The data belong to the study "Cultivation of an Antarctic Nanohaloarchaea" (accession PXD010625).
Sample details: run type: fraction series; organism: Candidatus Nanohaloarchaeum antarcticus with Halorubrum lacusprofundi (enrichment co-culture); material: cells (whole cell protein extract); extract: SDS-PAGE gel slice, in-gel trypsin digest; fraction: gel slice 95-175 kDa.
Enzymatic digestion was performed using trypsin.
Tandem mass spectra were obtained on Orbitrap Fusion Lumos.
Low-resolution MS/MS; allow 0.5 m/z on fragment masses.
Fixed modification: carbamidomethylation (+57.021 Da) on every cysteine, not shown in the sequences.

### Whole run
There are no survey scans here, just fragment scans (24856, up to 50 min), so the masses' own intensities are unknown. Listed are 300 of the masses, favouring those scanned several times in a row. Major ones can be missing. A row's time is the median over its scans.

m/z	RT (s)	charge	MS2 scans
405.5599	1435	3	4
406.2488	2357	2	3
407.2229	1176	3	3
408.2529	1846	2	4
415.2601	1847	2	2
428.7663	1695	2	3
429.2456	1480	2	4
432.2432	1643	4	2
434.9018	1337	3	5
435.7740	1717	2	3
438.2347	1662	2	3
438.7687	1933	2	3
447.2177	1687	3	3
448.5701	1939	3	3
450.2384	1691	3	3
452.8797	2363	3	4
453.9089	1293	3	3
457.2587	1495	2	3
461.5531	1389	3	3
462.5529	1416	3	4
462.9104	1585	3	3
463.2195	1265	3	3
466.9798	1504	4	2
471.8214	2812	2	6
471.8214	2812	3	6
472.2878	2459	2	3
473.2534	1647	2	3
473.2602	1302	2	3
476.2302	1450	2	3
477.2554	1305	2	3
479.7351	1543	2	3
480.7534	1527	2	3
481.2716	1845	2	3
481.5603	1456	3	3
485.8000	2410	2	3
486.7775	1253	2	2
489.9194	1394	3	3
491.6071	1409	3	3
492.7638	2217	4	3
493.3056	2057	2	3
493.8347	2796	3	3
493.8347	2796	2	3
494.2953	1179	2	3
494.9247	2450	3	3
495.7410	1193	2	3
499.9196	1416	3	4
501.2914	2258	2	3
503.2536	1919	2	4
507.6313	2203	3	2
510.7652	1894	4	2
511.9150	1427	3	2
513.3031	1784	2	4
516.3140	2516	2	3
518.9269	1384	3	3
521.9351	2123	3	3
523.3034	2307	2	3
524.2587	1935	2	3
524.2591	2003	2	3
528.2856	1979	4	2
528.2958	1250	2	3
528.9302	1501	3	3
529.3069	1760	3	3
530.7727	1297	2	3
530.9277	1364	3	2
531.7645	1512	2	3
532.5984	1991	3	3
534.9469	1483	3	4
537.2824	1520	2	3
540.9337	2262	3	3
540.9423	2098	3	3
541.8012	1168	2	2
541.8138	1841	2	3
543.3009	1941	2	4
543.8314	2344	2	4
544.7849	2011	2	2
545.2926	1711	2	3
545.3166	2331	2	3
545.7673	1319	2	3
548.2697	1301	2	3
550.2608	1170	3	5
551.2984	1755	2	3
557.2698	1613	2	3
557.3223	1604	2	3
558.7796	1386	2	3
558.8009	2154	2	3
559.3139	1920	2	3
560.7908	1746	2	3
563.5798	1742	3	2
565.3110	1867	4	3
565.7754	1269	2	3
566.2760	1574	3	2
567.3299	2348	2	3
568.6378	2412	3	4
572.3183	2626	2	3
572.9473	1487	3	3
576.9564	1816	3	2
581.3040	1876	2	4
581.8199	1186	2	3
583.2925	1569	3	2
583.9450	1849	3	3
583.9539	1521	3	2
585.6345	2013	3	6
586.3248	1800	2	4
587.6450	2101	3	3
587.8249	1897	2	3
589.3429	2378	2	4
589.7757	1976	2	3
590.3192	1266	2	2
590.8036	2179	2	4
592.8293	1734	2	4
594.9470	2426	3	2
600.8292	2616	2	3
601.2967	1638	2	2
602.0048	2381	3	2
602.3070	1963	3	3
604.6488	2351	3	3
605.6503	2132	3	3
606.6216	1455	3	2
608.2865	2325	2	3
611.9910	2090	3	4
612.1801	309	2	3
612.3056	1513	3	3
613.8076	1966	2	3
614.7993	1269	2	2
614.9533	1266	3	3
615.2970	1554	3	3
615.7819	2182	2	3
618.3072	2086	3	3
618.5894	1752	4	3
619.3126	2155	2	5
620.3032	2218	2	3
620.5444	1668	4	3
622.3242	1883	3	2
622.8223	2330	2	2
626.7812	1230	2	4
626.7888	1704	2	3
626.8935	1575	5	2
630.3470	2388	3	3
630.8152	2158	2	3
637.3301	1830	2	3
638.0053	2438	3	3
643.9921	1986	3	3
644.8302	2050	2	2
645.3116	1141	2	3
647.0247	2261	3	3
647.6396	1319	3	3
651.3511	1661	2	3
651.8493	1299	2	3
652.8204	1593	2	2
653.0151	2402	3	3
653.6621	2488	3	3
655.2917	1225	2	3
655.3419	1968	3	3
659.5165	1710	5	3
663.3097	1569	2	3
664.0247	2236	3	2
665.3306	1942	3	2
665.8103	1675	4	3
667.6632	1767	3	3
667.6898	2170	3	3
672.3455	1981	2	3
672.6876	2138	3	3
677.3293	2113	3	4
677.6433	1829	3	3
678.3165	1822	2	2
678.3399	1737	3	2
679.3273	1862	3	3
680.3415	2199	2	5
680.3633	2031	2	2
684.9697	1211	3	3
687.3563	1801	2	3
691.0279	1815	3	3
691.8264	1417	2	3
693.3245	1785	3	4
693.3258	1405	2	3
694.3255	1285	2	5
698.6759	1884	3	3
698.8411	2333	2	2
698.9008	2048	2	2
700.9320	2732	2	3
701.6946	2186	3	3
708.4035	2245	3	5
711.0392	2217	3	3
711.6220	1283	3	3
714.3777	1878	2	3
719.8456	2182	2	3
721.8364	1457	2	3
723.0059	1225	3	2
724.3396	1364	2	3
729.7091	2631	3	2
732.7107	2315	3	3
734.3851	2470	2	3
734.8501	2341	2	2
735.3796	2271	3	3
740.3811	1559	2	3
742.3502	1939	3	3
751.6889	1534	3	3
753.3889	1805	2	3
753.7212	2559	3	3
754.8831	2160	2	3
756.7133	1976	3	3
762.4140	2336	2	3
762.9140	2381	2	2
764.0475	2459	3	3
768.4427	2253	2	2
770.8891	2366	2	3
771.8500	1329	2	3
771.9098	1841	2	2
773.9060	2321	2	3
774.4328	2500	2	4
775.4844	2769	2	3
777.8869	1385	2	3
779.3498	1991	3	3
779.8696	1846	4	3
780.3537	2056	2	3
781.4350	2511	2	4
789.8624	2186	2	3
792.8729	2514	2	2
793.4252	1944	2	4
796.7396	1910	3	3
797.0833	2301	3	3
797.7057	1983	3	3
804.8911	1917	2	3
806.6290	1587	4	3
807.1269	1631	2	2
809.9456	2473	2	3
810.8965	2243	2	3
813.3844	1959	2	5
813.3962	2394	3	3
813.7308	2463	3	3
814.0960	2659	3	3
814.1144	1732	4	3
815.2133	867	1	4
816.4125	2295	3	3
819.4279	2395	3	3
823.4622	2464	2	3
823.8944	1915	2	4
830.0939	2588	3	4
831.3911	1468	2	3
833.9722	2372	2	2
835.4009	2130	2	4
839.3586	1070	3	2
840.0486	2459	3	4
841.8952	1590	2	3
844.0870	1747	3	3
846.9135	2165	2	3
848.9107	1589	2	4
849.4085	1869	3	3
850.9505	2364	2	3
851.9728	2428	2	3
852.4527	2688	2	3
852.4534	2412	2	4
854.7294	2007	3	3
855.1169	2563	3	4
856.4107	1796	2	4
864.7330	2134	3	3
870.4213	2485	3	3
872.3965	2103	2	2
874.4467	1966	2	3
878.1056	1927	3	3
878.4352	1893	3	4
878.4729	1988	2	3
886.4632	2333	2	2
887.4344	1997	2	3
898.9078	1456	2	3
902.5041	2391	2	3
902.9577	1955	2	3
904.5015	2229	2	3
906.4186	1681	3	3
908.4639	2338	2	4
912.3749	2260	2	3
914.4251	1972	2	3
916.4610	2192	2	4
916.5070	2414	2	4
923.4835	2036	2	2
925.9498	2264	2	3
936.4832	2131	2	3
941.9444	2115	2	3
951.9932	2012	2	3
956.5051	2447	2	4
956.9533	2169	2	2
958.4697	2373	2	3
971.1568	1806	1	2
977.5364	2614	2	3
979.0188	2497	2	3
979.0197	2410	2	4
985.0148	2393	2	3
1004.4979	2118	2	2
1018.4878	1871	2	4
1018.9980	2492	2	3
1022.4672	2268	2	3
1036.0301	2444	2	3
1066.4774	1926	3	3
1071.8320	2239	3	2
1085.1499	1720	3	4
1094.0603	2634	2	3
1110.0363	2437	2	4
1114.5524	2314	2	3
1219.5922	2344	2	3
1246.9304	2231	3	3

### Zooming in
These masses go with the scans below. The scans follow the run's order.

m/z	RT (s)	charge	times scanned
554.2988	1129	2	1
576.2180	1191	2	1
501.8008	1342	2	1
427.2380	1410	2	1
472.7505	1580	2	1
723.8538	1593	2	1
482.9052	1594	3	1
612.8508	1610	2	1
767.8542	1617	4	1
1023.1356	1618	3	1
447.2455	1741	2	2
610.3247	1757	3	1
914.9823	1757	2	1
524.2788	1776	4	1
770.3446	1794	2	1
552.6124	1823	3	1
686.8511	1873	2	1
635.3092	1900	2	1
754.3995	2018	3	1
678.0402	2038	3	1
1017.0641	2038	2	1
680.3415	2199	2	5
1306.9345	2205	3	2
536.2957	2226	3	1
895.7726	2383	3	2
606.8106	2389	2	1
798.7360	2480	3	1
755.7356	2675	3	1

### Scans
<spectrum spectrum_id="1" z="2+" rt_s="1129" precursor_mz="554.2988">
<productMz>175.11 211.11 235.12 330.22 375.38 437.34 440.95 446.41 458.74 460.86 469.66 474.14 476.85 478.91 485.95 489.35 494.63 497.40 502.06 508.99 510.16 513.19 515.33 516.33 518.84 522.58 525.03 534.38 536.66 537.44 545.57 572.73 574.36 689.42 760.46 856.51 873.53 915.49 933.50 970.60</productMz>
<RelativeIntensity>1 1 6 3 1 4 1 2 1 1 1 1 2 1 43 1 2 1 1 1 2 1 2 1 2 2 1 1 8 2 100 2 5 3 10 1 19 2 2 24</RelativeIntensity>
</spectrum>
Rank 1: HPLADKAAER
ID confidence: very strong
Annotated peaks: [(235.12, "b_2"), (330.22, "b_3-H2O"), (437.34, "y_8^2"), (485.95, "y_9^2"), (545.57, "precursor-H2O^2"), (574.36, "y_5"), (689.42, "y_6"), (760.46, "y_7"), (873.53, "y_8"), (970.60, "y_9")]

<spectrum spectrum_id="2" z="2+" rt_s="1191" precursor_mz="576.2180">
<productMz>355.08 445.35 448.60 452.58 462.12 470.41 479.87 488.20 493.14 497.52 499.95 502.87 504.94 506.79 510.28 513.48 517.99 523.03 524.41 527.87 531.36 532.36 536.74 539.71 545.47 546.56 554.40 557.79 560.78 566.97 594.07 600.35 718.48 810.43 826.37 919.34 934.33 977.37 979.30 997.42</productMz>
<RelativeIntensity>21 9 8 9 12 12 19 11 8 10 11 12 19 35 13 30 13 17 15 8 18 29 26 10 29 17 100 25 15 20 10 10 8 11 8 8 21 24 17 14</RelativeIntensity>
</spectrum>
Rank 1: no confident match

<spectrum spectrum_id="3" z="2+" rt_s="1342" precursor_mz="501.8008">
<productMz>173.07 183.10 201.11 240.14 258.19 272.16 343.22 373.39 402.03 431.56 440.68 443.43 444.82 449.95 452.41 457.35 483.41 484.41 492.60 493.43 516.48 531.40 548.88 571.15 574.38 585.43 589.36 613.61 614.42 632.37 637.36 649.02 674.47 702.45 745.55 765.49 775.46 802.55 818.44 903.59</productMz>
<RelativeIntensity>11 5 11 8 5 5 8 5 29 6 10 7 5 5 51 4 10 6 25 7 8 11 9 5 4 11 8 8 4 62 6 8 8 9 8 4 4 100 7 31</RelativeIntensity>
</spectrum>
Rank 1: VTGITEVRK
ID confidence: very strong
Annotated peaks: [(173.07, "a_2"), (183.10, "b_2-H2O"), (201.11, "b_2"), (240.14, "b_3-H2O"), (258.19, "b_3"), (343.22, "a_4"), (373.39, "y_6^2"), (402.03, "y_7^2"), (452.41, "y_8^2"), (531.40, "y_4"), (632.37, "y_5"), (745.55, "y_6"), (802.55, "y_7"), (903.59, "y_8")]

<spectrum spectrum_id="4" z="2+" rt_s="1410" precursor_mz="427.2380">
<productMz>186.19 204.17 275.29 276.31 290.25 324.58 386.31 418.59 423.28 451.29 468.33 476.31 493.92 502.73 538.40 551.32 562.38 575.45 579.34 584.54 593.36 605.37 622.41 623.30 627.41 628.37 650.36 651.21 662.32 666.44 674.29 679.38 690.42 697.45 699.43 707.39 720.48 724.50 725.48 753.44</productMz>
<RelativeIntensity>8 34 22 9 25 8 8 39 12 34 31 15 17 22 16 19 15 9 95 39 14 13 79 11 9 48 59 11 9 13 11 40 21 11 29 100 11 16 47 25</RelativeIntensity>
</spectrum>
Rank 1: RFFQAGK
ID confidence: strong
Annotated peaks: [(186.19, "y_2-H2O"), (204.17, "y_2"), (275.29, "y_3"), (418.59, "precursor-H2O^2"), (423.28, "a_3"), (451.29, "b_3"), (551.32, "a_4"), (562.38, "b_4-NH3"), (579.34, "b_4"), (650.36, "b_5"), (651.21, "b_5 iso1"), (690.42, "b_6-NH3"), (697.45, "y_6"), (707.39, "b_6")]

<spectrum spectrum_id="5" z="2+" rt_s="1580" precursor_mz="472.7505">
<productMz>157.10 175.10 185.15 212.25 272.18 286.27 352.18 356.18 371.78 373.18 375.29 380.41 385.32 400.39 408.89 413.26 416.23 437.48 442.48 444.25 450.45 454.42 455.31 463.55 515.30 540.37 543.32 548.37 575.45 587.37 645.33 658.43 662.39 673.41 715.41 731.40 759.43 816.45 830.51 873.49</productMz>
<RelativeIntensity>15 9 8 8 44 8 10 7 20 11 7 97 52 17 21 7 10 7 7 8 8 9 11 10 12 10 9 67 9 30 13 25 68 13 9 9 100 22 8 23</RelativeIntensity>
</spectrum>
Rank 1: AGGPNYLPR
ID confidence: very strong
Annotated peaks: [(157.10, "y_1-H2O"), (175.10, "y_1"), (272.18, "y_2"), (380.41, "y_6^2"), (385.32, "y_3"), (408.89, "y_7^2"), (437.48, "y_8^2"), (543.32, "b_6-NH3"), (548.37, "y_4"), (645.33, "y_5-NH3 or a_7"), (662.39, "y_5"), (673.41, "b_7"), (759.43, "y_6"), (816.45, "y_7"), (873.49, "y_8")]

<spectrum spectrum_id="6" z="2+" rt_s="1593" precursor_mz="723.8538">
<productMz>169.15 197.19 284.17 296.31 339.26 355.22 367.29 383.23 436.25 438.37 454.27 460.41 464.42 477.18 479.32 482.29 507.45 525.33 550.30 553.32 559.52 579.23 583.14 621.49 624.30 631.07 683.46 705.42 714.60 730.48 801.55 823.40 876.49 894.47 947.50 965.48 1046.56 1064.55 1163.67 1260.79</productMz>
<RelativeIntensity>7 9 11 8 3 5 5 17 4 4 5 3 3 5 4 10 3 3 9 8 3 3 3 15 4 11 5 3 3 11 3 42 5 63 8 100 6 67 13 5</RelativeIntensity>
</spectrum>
Rank 1: DAPVVAATTAACGSR
ID confidence: very strong
Annotated peaks: [(169.15, "b_2-H2O"), (284.17, "b_3"), (355.22, "a_4"), (383.23, "b_4"), (454.27, "a_5"), (464.42, "b_5-H2O"), (479.32, "y_4"), (482.29, "b_5"), (525.33, "a_6"), (550.30, "y_5"), (553.32, "b_6"), (621.49, "y_6"), (624.30, "b_7"), (631.07, "y_13^2"), (705.42, "y_7-NH3"), (823.40, "y_8"), (876.49, "y_9-H2O"), (894.47, "y_9"), (947.50, "y_10-H2O"), (965.48, "y_10"), (1046.56, "y_11-H2O"), (1064.55, "y_11"), (1163.67, "y_12"), (1260.79, "y_13")]

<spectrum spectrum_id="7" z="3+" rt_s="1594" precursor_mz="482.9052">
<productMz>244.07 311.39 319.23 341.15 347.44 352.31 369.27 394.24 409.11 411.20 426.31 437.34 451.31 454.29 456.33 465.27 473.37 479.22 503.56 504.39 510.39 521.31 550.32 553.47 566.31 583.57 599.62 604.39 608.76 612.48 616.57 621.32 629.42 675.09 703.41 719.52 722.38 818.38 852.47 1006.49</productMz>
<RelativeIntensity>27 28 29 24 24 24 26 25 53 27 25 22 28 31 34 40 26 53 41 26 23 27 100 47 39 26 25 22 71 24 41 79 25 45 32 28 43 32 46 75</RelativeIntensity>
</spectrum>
The same neutral mass as scan 6, at another charge and at about the same time. The peaks in common include that scan's b_6, y_4, y_5 and y_6.
Rank 1: DAPVVAATTAACGSR
ID confidence: strong
Annotated peaks: [(311.39, "y_6^2"), (319.23, "y_3"), (479.22, "y_4"), (550.32, "y_5"), (553.47, "b_6"), (604.39, "y_6-NH3"), (621.32, "y_6"), (722.38, "y_7")]

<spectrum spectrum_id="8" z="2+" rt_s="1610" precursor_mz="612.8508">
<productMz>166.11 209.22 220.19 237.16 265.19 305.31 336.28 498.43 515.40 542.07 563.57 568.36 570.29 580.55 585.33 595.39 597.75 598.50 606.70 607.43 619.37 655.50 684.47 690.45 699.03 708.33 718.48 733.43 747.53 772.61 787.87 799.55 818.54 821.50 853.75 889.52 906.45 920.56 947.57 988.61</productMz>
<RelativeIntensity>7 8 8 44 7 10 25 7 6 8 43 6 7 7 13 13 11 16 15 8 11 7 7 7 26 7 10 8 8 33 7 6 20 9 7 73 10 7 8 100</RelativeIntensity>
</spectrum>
Rank 1: VHVAAETLVTGK
ID confidence: very strong
Annotated peaks: [(209.22, "a_2"), (220.19, "b_2-NH3"), (237.16, "b_2"), (305.31, "y_3"), (336.28, "b_3"), (563.57, "y_11^2"), (607.43, "b_6"), (690.45, "b_7-H2O"), (708.33, "b_7"), (747.53, "y_7"), (818.54, "y_8"), (821.50, "b_8"), (889.52, "y_9"), (920.56, "b_9"), (988.61, "y_10")]

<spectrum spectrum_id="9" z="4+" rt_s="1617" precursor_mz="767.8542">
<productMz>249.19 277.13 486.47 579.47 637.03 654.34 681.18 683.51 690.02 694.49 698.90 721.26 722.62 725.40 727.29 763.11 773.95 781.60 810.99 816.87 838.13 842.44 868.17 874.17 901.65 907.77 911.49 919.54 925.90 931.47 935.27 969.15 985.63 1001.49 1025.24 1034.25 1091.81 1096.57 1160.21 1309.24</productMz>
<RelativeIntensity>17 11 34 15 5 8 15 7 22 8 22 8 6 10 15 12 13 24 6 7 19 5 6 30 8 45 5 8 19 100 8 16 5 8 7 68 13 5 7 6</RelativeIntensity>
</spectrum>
Rank 1: YLATGNEHDPTGHICEDADNRVAQIDR selected as M+1
ID confidence: very strong
Annotated peaks: [(249.19, "a_2"), (277.13, "b_2"), (486.47, "y_8^2"), (579.47, "y_10^2"), (637.03, "y_11^2"), (683.51, "y_6-H2O"), (690.02, "y_18^3"), (721.26, "a_7"), (763.11, "precursor-H2O^4"), (773.95, "y_20^3"), (781.60, "y_13^2"), (838.13, "y_14^2"), (874.17, "y_23^3"), (907.77, "y_24^3"), (925.90, "y_16-H2O^2"), (931.47, "y_25^3"), (935.27, "y_16^2"), (969.15, "y_26^3"), (985.63, "y_17^2"), (1001.49, "b_9"), (1034.25, "y_18^2"), (1091.81, "y_19^2"), (1160.21, "y_20^2")]

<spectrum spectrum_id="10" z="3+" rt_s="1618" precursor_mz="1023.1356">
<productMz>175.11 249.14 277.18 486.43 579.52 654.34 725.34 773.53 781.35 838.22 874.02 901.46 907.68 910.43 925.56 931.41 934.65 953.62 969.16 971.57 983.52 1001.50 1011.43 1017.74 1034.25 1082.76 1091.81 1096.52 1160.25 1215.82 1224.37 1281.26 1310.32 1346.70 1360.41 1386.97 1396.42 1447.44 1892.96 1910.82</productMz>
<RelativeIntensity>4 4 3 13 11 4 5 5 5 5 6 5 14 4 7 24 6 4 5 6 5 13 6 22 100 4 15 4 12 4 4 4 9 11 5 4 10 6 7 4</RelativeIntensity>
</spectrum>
Rank 1: YLATGNEHDPTGHICEDADNRVAQIDR
ID confidence: very strong
Annotated peaks: [(175.11, "y_1"), (249.14, "a_2"), (277.18, "b_2"), (486.43, "y_8^2"), (579.52, "y_10^2"), (781.35, "y_13^2"), (838.22, "y_14^2"), (874.02, "y_23^3"), (907.68, "y_24^3"), (931.41, "y_25^3"), (953.62, "y_8-H2O"), (969.16, "y_26^3"), (971.57, "y_8"), (983.52, "b_9-H2O"), (1001.50, "b_9"), (1034.25, "y_18^2"), (1091.81, "y_19^2"), (1160.25, "y_20^2"), (1310.32, "y_23^2"), (1396.42, "y_25^2"), (1447.44, "b_26^2"), (1910.82, "b_17")]

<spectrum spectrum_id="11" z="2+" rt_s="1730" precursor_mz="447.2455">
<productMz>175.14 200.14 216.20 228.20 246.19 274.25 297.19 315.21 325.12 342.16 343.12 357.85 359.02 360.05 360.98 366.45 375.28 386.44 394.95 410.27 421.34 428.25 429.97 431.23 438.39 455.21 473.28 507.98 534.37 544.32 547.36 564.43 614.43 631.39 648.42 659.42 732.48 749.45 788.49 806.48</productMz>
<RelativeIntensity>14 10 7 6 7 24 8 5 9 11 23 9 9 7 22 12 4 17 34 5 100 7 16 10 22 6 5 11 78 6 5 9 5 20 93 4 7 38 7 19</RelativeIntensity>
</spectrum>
Rank 1: SGTNLFVR
ID confidence: very strong
Annotated peaks: [(175.14, "y_1"), (228.20, "b_3-H2O"), (246.19, "b_3"), (274.25, "y_2"), (342.16, "b_4-H2O"), (343.12, "b_4-NH3"), (366.45, "y_6-H2O^2"), (375.28, "y_6^2"), (394.95, "y_7-H2O^2"), (421.34, "y_3"), (438.39, "precursor-H2O^2"), (455.21, "b_5-H2O"), (473.28, "b_5"), (534.37, "y_4"), (631.39, "y_5-NH3"), (648.42, "y_5"), (732.48, "y_6-NH3"), (749.45, "y_6"), (788.49, "y_7-H2O"), (806.48, "y_7")]

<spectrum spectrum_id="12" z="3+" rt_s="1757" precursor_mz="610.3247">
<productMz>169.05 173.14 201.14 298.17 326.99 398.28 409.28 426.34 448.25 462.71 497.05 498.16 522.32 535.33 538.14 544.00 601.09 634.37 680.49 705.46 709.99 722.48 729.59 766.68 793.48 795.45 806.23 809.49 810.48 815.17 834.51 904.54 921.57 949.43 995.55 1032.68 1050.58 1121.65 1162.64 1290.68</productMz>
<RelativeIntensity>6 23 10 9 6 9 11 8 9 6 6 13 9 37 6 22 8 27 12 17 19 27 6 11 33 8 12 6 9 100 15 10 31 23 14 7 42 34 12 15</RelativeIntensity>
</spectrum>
Rank 1: TVPLKQNVDEAVSLCR
ID confidence: very strong
Annotated peaks: [(173.14, "a_2"), (201.14, "b_2"), (298.17, "b_3"), (448.25, "y_3"), (498.16, "b_9^2"), (522.32, "b_5-NH3"), (535.33, "y_4"), (544.00, "y_14^3"), (634.37, "y_5"), (705.46, "y_6"), (709.99, "y_12^2"), (766.68, "y_13^2"), (815.17, "y_14^2"), (834.51, "y_7"), (949.43, "y_8"), (995.55, "b_9"), (1162.64, "y_10"), (1290.68, "y_11")]

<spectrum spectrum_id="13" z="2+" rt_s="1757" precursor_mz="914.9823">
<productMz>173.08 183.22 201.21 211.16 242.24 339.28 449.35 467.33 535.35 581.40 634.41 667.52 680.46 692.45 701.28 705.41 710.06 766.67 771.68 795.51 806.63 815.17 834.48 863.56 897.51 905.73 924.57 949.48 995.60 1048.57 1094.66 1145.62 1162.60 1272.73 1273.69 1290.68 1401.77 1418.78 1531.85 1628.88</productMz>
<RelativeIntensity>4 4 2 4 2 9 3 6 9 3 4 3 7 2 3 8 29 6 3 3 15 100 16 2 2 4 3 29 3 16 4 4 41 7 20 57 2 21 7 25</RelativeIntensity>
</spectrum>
Same neutral mass as scan 12, at another charge and at about the same time. The peaks in common include that scan's y_6, y_7, y_8, y_10, y_11, y_12^2, y_13^2 and y_14^2.
Rank 1: TVPLKQNVDEAVSLCR
ID confidence: very strong
Annotated peaks: [(173.08, "a_2"), (183.22, "b_2-H2O"), (201.21, "b_2"), (535.35, "y_4"), (634.41, "y_5"), (667.52, "b_6"), (705.41, "y_6"), (710.06, "y_12^2"), (766.67, "y_13^2"), (815.17, "y_14^2"), (834.48, "y_7"), (863.56, "b_8-NH3"), (949.48, "y_8"), (995.60, "b_9"), (1048.57, "y_9"), (1145.62, "y_10-NH3"), (1162.60, "y_10"), (1272.73, "y_11-H2O"), (1273.69, "y_11-NH3"), (1290.68, "y_11"), (1401.77, "y_12-NH3"), (1418.78, "y_12"), (1531.85, "y_13"), (1628.88, "y_14")]

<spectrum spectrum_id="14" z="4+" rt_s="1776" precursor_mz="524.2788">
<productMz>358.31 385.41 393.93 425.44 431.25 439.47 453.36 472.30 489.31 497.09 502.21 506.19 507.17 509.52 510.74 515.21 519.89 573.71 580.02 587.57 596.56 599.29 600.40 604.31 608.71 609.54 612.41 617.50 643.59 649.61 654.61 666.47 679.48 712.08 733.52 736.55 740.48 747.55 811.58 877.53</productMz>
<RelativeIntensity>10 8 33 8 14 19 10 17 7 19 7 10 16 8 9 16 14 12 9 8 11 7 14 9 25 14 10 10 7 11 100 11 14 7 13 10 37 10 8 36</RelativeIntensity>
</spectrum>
Rank 1: VRELLEHPAFDWKNPNK selected as M+1
ID confidence: very strong
Annotated peaks: [(358.31, "y_3"), (385.41, "b_3"), (393.93, "y_6^2"), (439.47, "b_7^2"), (472.30, "y_4"), (519.89, "precursor-H2O^4"), (600.40, "y_5"), (608.71, "y_10^2"), (654.61, "b_11^2"), (740.48, "b_6"), (747.55, "b_12^2"), (811.58, "b_13^2"), (877.53, "b_7")]

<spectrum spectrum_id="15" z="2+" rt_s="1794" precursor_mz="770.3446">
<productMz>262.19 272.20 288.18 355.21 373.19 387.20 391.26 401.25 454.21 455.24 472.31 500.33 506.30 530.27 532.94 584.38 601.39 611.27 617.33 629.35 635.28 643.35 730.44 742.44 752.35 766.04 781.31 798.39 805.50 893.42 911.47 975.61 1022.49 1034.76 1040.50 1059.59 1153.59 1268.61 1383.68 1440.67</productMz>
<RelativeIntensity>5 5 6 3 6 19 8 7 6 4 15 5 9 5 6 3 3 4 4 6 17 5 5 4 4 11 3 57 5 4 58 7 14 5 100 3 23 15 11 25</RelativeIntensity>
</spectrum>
Rank 1: none found

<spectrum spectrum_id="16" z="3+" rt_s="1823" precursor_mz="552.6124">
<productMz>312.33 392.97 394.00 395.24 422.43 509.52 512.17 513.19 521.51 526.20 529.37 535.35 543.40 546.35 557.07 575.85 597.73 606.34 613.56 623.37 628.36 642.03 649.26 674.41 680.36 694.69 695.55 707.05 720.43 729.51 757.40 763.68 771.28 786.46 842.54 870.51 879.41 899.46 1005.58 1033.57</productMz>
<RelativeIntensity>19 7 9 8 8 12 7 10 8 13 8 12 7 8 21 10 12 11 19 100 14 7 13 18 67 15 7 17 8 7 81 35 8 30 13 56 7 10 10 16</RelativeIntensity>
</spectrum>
Rank 1: VRGDTVEIYPMYGR
ID confidence: strong
Annotated peaks: [(312.33, "y_5^2"), (394.00, "y_6^2"), (395.24, "y_3"), (512.17, "b_5-NH3"), (526.20, "y_4"), (529.37, "b_5"), (623.37, "y_5"), (628.36, "b_6"), (757.40, "b_7"), (786.46, "y_6"), (870.51, "b_8"), (899.46, "y_7"), (1033.57, "b_9")]

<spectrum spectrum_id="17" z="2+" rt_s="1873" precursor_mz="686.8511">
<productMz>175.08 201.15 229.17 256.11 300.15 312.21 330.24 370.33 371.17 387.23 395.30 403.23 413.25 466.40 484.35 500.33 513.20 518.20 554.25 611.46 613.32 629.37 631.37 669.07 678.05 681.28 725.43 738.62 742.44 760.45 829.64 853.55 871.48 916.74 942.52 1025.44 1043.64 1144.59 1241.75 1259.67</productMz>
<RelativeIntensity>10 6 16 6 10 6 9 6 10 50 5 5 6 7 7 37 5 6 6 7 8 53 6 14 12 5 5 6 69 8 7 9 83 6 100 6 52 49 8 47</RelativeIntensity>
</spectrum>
Rank 1: IDTTAELEIPDR
ID confidence: very strong
Annotated peaks: [(175.08, "y_1"), (201.15, "a_2"), (229.17, "b_2"), (312.21, "b_3-H2O"), (330.24, "b_3"), (370.33, "y_3-NH3"), (387.23, "y_3"), (403.23, "a_4"), (413.25, "b_4-H2O"), (484.35, "b_5-H2O"), (500.33, "y_4"), (611.46, "y_5-H2O"), (613.32, "b_6-H2O"), (629.37, "y_5"), (631.37, "b_6"), (678.05, "precursor-H2O^2"), (725.43, "y_6-NH3"), (742.44, "y_6"), (853.55, "y_7-H2O"), (871.48, "y_7"), (942.52, "y_8"), (1025.44, "y_9-H2O"), (1043.64, "y_9"), (1144.59, "y_10"), (1241.75, "y_11-H2O"), (1259.67, "y_11")]

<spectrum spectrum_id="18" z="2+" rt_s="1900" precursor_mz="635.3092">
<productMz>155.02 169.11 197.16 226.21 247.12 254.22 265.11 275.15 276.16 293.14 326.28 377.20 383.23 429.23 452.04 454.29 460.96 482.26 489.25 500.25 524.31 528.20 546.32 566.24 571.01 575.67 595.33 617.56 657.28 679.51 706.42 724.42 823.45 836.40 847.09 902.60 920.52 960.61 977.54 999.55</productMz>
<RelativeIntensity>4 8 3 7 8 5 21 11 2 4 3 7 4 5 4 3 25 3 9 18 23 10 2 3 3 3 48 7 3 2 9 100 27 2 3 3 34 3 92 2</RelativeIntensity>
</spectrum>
Rank 1: EYGPVEAFTTR
ID confidence: very strong
Annotated peaks: [(265.11, "a_2"), (275.15, "b_2-H2O"), (293.14, "b_2"), (377.20, "y_3"), (429.23, "b_4-H2O"), (460.96, "y_8^2"), (489.25, "y_9^2"), (524.31, "y_4"), (528.20, "b_5-H2O"), (546.32, "b_5"), (571.01, "y_10^2"), (595.33, "y_5"), (657.28, "b_6-H2O"), (706.42, "y_6-H2O"), (724.42, "y_6"), (823.45, "y_7"), (902.60, "y_8-H2O"), (920.52, "y_8"), (977.54, "y_9")]

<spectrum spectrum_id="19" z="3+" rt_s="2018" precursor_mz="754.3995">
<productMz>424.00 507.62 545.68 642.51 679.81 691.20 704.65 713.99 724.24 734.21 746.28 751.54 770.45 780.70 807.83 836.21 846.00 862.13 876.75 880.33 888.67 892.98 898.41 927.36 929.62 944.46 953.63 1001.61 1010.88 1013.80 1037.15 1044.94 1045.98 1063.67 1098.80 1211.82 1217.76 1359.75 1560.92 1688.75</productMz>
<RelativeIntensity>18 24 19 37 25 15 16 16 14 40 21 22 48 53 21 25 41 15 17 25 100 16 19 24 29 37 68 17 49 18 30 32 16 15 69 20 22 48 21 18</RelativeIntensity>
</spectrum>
Rank 1: AVANESESNFISIKGPELLNK selected as M+1
ID confidence: weak
Lower-ranked matches: AVANESESN(deam)FISIKGPELLNK (weak)
The extra dalton could be deamidation or an isotope peak.
Annotated peaks for the first candidate: [(679.81, "y_12^2"), (746.28, "b_14^2"), (770.45, "y_7"), (780.70, "y_14^2"), (836.21, "y_15-H2O^2"), (888.67, "y_16^2"), (898.41, "y_8"), (944.46, "b_18^2"), (1098.80, "y_10"), (1211.82, "y_11"), (1688.75, "y_15")]

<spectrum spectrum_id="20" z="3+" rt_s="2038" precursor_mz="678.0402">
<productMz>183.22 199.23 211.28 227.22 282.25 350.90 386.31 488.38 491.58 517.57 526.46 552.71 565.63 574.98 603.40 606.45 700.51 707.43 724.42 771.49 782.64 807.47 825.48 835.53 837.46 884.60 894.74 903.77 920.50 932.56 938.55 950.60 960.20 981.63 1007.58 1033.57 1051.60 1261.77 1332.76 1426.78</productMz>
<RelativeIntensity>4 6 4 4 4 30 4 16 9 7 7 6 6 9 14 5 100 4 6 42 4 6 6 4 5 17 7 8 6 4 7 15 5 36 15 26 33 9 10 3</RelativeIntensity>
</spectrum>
Rank 1: ILEIHTQDTPLAPDVTLR
ID confidence: very strong
Annotated peaks: [(199.23, "a_2"), (227.22, "b_2"), (350.90, "y_6^2"), (386.31, "y_7^2"), (488.38, "y_4"), (491.58, "y_9^2"), (526.46, "b_9^2"), (574.98, "b_10^2"), (603.40, "y_5"), (606.45, "b_5"), (700.51, "y_6"), (707.43, "b_6"), (771.49, "y_7"), (782.64, "y_14^2"), (807.47, "a_7"), (835.53, "b_7"), (884.60, "y_8"), (894.74, "y_16-H2O^2"), (903.77, "y_16^2"), (920.50, "b_17-H2O^2"), (932.56, "b_8-H2O"), (950.60, "b_8"), (960.20, "y_17^2"), (981.63, "y_9"), (1033.57, "b_9-H2O"), (1051.60, "b_9"), (1261.77, "b_11"), (1332.76, "b_12"), (1426.78, "y_13")]

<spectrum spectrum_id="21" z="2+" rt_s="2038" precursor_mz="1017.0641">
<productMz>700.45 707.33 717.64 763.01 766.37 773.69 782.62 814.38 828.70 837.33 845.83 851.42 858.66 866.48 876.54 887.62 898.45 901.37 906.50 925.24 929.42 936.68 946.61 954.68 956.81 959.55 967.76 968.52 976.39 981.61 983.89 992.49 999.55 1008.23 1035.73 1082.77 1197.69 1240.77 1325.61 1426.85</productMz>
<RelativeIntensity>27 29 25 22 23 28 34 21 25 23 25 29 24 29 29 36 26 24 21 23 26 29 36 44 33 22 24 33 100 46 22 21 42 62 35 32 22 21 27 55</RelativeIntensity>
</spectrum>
Rank 1: ILEIHTQDTPLAPDVTLR selected as M+1
ID confidence: strong
Annotated peaks: [(700.45, "y_6"), (707.33, "b_6"), (782.62, "y_14^2"), (866.48, "y_8-H2O"), (981.61, "y_9"), (1082.77, "y_10"), (1197.69, "y_11"), (1325.61, "y_12"), (1426.85, "y_13")]

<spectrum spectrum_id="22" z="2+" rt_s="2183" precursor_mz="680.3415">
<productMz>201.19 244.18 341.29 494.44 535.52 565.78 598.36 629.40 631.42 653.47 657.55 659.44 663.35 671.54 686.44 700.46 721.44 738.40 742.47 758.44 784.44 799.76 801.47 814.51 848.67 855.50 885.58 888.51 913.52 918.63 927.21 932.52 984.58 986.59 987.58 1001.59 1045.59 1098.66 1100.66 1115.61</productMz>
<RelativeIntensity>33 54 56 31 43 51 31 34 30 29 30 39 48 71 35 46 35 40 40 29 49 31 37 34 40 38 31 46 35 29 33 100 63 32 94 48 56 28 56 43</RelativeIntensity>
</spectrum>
Rank 1: QWIMDTPFPPK
ID confidence: strong
Annotated peaks: [(244.18, "y_2"), (341.29, "y_3"), (671.54, "precursor-H2O^2"), (686.44, "y_6"), (758.44, "b_6-NH3"), (801.47, "y_7"), (932.52, "y_8"), (1045.59, "y_9"), (1098.66, "b_9-H2O")]

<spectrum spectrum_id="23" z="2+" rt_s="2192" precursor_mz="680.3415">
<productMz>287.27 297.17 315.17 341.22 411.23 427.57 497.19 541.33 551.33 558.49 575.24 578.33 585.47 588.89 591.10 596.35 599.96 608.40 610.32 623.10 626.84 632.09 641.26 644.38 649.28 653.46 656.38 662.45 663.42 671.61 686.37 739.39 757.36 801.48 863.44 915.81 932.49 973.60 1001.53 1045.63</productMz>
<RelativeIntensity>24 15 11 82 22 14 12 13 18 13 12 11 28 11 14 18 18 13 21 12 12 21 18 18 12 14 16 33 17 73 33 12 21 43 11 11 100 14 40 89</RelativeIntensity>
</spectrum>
Same precursor as scan 22 and at about the same time. The peaks in common include scan 22's y_3, y_6, y_7, y_8 and y_9.
Rank 1: QWIMDTPFPPK
ID confidence: very strong
Annotated peaks: [(287.27, "a_2"), (297.17, "b_2-H2O"), (315.17, "b_2"), (341.22, "y_3"), (411.23, "b_3-NH3"), (541.33, "b_4-H2O"), (585.47, "y_5"), (656.38, "b_5-H2O"), (671.61, "precursor-H2O^2"), (686.37, "y_6"), (757.36, "b_6-H2O"), (801.48, "y_7"), (932.49, "y_8"), (1001.53, "b_8-H2O"), (1045.63, "y_9")]

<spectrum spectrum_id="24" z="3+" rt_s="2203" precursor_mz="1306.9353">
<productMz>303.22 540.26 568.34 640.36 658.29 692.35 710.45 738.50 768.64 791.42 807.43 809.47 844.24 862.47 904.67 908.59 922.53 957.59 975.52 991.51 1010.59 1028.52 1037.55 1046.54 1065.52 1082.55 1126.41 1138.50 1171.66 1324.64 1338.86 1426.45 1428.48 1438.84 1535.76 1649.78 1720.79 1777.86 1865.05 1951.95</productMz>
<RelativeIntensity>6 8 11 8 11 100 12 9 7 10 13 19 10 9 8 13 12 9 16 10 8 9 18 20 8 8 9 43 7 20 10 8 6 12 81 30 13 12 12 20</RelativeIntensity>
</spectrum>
Rank 1: ETASTDAADLAPADQGVGLALSSGANPNWTETDPYEGAR
ID confidence: strong
Annotated peaks: [(303.22, "y_3"), (658.29, "b_7-H2O"), (692.35, "y_6"), (768.64, "y_13^2"), (807.43, "y_7"), (862.47, "b_9"), (908.59, "y_8"), (957.59, "b_10-H2O"), (975.52, "b_10"), (1028.52, "b_11-H2O"), (1037.55, "y_9"), (1046.54, "b_11"), (1138.50, "y_10"), (1324.64, "y_11"), (1428.48, "y_28-H2O^2"), (1438.84, "y_12"), (1535.76, "y_13"), (1649.78, "y_14"), (1720.79, "y_15"), (1777.86, "y_16"), (1865.05, "y_17"), (1951.95, "y_18")]

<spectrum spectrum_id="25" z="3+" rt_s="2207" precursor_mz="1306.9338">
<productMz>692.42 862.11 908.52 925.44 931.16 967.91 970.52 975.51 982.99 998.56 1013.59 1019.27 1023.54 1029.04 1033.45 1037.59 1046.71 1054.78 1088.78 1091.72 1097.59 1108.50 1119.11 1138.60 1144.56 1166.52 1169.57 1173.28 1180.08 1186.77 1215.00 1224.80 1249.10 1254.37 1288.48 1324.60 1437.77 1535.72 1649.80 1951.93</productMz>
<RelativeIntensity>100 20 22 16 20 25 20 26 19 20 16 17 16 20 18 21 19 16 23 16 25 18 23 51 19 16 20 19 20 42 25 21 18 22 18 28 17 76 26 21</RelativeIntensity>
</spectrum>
Same precursor as scan 24 and at about the same time. The peaks in common include that scan's y_6, y_8, y_9, y_10, y_11, y_13, y_14 and y_18.
Rank 1: ETASTDAADLAPADQGVGLALSSGANPNWTETDPYEGAR
ID confidence: strong
Annotated peaks: [(692.42, "y_6"), (908.52, "y_8"), (975.51, "b_10"), (1019.27, "b_22-H2O^2"), (1033.45, "y_19^2"), (1037.59, "y_9"), (1138.60, "y_10"), (1144.56, "y_22-H2O^2"), (1324.60, "y_11"), (1535.72, "y_13"), (1649.80, "y_14"), (1951.93, "y_18")]

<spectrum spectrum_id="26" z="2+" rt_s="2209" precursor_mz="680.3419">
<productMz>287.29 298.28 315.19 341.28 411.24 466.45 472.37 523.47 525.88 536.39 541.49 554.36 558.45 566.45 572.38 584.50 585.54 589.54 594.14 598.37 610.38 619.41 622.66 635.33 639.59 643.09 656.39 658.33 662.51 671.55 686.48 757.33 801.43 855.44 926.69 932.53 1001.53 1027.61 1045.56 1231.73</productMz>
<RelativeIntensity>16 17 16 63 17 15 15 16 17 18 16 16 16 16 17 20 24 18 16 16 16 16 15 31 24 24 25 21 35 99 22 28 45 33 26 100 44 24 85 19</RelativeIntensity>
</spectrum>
The same precursor as scan 22 and at about the same time. Shared peaks include scan 22's y_3, y_6, y_7, y_8 and y_9.
Rank 1: QWIMDTPFPPK
ID confidence: very strong
Annotated peaks: [(287.29, "a_2"), (298.28, "b_2-NH3"), (315.19, "b_2"), (341.28, "y_3"), (411.24, "b_3-NH3"), (523.47, "y_9^2"), (585.54, "y_5"), (656.39, "b_5-H2O"), (671.55, "precursor-H2O^2"), (686.48, "y_6"), (757.33, "b_6-H2O"), (801.43, "y_7"), (855.44, "b_7-NH3"), (932.53, "y_8"), (1001.53, "b_8-H2O"), (1027.61, "y_9-H2O"), (1045.56, "y_9"), (1231.73, "y_10")]

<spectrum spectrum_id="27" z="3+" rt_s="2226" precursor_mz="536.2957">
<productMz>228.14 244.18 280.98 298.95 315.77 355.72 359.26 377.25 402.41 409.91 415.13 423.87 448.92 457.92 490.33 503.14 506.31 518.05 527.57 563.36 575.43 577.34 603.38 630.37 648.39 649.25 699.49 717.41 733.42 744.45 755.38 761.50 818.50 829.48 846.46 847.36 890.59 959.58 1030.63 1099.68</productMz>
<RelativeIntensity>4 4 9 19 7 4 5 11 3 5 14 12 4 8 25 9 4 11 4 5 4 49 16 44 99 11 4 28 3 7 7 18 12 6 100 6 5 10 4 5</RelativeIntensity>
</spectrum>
Rank 1: SRVFINEIASLAMR
ID confidence: very strong
Annotated peaks: [(244.18, "b_2"), (377.25, "y_3"), (415.13, "b_7-H2O^2 or b_7-NH3^2"), (423.87, "b_7^2"), (490.33, "y_4 or b_4"), (503.14, "y_9^2"), (575.43, "a_5"), (577.34, "y_5"), (603.38, "b_5"), (630.37, "y_6-H2O"), (648.39, "y_6"), (649.25, "y_6 iso1"), (699.49, "b_6-H2O"), (717.41, "b_6"), (744.45, "y_7-NH3"), (761.50, "y_7"), (818.50, "a_7"), (829.48, "b_7-NH3"), (846.46, "b_7"), (847.36, "b_7 iso1"), (890.59, "y_8"), (959.58, "b_8"), (1030.63, "b_9")]

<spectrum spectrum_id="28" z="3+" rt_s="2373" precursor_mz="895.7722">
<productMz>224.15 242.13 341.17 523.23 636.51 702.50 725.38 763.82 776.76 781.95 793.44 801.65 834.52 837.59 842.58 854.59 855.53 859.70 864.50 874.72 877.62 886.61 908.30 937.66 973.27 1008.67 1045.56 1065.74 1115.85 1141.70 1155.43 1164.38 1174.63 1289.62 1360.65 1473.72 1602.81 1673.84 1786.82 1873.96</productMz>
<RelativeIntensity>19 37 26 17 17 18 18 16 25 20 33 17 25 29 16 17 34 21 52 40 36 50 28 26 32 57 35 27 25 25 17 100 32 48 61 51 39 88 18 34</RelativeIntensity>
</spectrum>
Rank 1: GTTVPTIAASIAELADEHDMSTEAVR
ID confidence: very strong
Annotated peaks: [(242.13, "b_3-H2O"), (341.17, "b_4-H2O"), (523.23, "y_9^2"), (776.76, "y_22^3"), (793.44, "y_7"), (801.65, "y_14^2"), (837.59, "y_15^2"), (908.30, "y_8"), (937.66, "y_17^2"), (973.27, "y_18^2"), (1008.67, "y_19^2"), (1045.56, "y_9"), (1115.85, "y_21^2"), (1164.38, "y_22^2"), (1174.63, "y_10"), (1289.62, "y_11"), (1360.65, "y_12"), (1473.72, "y_13"), (1602.81, "y_14"), (1673.84, "y_15"), (1786.82, "y_16"), (1873.96, "y_17")]

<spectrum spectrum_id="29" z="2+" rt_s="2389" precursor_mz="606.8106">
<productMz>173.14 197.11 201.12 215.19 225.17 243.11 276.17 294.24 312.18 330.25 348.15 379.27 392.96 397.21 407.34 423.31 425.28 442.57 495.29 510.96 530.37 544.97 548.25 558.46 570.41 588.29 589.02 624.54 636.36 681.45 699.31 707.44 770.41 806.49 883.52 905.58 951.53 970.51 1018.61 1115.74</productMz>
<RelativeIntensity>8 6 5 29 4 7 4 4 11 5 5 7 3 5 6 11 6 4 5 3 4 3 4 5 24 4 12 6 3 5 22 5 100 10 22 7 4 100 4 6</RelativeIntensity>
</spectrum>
Rank 1: EISIAEFFEK
ID confidence: very strong
Annotated peaks: [(215.19, "a_2"), (225.17, "b_2-H2O"), (243.11, "b_2"), (276.17, "y_2"), (312.18, "b_3-H2O"), (330.25, "b_3"), (423.31, "y_3"), (425.28, "b_4-H2O"), (570.41, "y_4"), (681.45, "y_5-H2O"), (699.31, "y_5"), (770.41, "y_6"), (883.52, "y_7"), (970.51, "y_8")]

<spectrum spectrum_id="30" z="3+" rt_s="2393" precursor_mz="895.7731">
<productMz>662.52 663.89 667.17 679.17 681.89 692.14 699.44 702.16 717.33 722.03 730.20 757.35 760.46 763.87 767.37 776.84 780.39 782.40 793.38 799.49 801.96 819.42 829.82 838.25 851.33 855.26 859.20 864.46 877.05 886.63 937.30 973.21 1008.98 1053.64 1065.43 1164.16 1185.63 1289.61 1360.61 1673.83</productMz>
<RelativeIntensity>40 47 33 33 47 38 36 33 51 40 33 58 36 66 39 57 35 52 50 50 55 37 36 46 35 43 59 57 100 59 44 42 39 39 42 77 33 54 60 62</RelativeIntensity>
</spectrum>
Same precursor as scan 28 and at about the same time. The peaks in common include that scan's y_7, y_11, y_12, y_14^2, y_15, y_17^2, y_18^2 and y_22^2.
Rank 1: GTTVPTIAASIAELADEHDMSTEAVR
ID confidence: strong
Annotated peaks: [(662.52, "y_6"), (793.38, "y_7"), (801.96, "y_14^2"), (877.05, "y_25^3"), (937.30, "y_17^2"), (973.21, "y_18^2"), (1065.43, "y_20^2"), (1164.16, "y_22^2"), (1289.61, "y_11"), (1360.61, "y_12"), (1673.83, "y_15")]

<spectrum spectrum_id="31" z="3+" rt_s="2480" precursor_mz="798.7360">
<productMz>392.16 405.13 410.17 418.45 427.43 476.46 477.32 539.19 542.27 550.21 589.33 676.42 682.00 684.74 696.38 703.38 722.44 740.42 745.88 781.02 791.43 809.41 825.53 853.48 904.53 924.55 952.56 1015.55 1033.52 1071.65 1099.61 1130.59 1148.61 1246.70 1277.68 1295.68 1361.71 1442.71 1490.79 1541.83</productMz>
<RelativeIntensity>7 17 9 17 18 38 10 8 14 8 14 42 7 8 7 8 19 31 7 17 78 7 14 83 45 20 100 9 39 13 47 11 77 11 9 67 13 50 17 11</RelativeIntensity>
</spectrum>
Rank 1: ARENAPTIVFFDEIDSIATER
ID confidence: very strong
Annotated peaks: [(405.13, "y_3"), (418.45, "b_8-H2O^2"), (427.43, "b_8^2"), (476.46, "y_4"), (477.32, "y_4 iso1"), (542.27, "b_5"), (550.21, "b_10^2"), (589.33, "y_5"), (676.42, "y_6"), (740.42, "b_7"), (745.88, "b_13^2"), (791.43, "y_7"), (825.53, "a_8"), (853.48, "b_8"), (904.53, "y_8"), (924.55, "a_9"), (952.56, "b_9"), (1015.55, "y_9-H2O"), (1033.52, "y_9"), (1071.65, "a_10"), (1099.61, "b_10"), (1130.59, "y_10-H2O"), (1148.61, "y_10"), (1246.70, "b_11"), (1277.68, "y_11-H2O"), (1295.68, "y_11"), (1361.71, "b_12"), (1442.71, "y_12"), (1490.79, "b_13"), (1541.83, "y_13")]

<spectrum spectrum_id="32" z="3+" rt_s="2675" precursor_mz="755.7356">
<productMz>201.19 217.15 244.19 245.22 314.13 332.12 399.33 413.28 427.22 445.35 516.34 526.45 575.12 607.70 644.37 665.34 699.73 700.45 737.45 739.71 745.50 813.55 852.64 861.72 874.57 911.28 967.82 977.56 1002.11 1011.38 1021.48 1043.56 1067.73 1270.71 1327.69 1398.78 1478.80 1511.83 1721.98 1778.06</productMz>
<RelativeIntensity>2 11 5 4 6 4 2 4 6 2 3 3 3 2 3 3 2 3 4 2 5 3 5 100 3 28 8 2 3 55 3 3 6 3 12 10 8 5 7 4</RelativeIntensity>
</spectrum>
Rank 1: MLSIVPLLAGGGLFETGAGGSAPK with a sodium ion in place of a proton (+21.982 Da); the site is not settled
ID confidence: strong
Annotated peaks: [(217.15, "a_2"), (244.19, "y_2"), (245.22, "b_2"), (332.12, "b_3"), (427.22, "b_4-H2O"), (445.35, "b_4"), (516.34, "y_6"), (526.45, "b_5-H2O"), (644.37, "y_8"), (745.50, "y_9"), (852.64, "y_19-H2O^2"), (861.72, "y_19^2"), (911.28, "y_20^2"), (1002.11, "y_22-H2O^2"), (1011.38, "y_22^2"), (1043.56, "y_11"), (1067.73, "y_23^2"), (1270.71, "y_14"), (1327.69, "y_15"), (1398.78, "y_16"), (1511.83, "y_17"), (1721.98, "y_19")]

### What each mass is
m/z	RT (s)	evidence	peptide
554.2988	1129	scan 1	HPLADKAAER
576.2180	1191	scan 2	no label
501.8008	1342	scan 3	VTGITEVRK
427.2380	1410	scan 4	RFFQAGK
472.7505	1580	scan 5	AGGPNYLPR
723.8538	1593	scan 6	DAPVVAATTAACGSR
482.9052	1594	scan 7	DAPVVAATTAACGSR
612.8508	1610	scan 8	VHVAAETLVTGK
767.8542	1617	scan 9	YLATGNEHDPTGHICEDADNRVAQIDR selected as M+1
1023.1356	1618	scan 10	YLATGNEHDPTGHICEDADNRVAQIDR
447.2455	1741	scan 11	SGTNLFVR
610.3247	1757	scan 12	TVPLKQNVDEAVSLCR
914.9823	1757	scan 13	TVPLKQNVDEAVSLCR
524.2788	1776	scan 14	VRELLEHPAFDWKNPNK selected as M+1
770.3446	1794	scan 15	no label
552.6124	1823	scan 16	VRGDTVEIYPMYGR
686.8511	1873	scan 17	IDTTAELEIPDR
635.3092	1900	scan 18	EYGPVEAFTTR
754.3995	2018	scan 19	AVANESESNFISIKGPELLNK selected as M+1 (uncertain)
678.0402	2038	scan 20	ILEIHTQDTPLAPDVTLR
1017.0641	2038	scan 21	ILEIHTQDTPLAPDVTLR selected as M+1
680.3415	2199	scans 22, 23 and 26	QWIMDTPFPPK
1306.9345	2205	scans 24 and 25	ETASTDAADLAPADQGVGLALSSGANPNWTETDPYEGAR
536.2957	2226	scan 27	SRVFINEIASLAMR
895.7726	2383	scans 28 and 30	GTTVPTIAASIAELADEHDMSTEAVR
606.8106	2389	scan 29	EISIAEFFEK
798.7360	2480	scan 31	ARENAPTIVFFDEIDSIATER
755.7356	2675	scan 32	MLSIVPLLAGGGLFETGAGGSAPK, carrying a sodium ion in place of a proton (+21.982 Da) at an undetermined site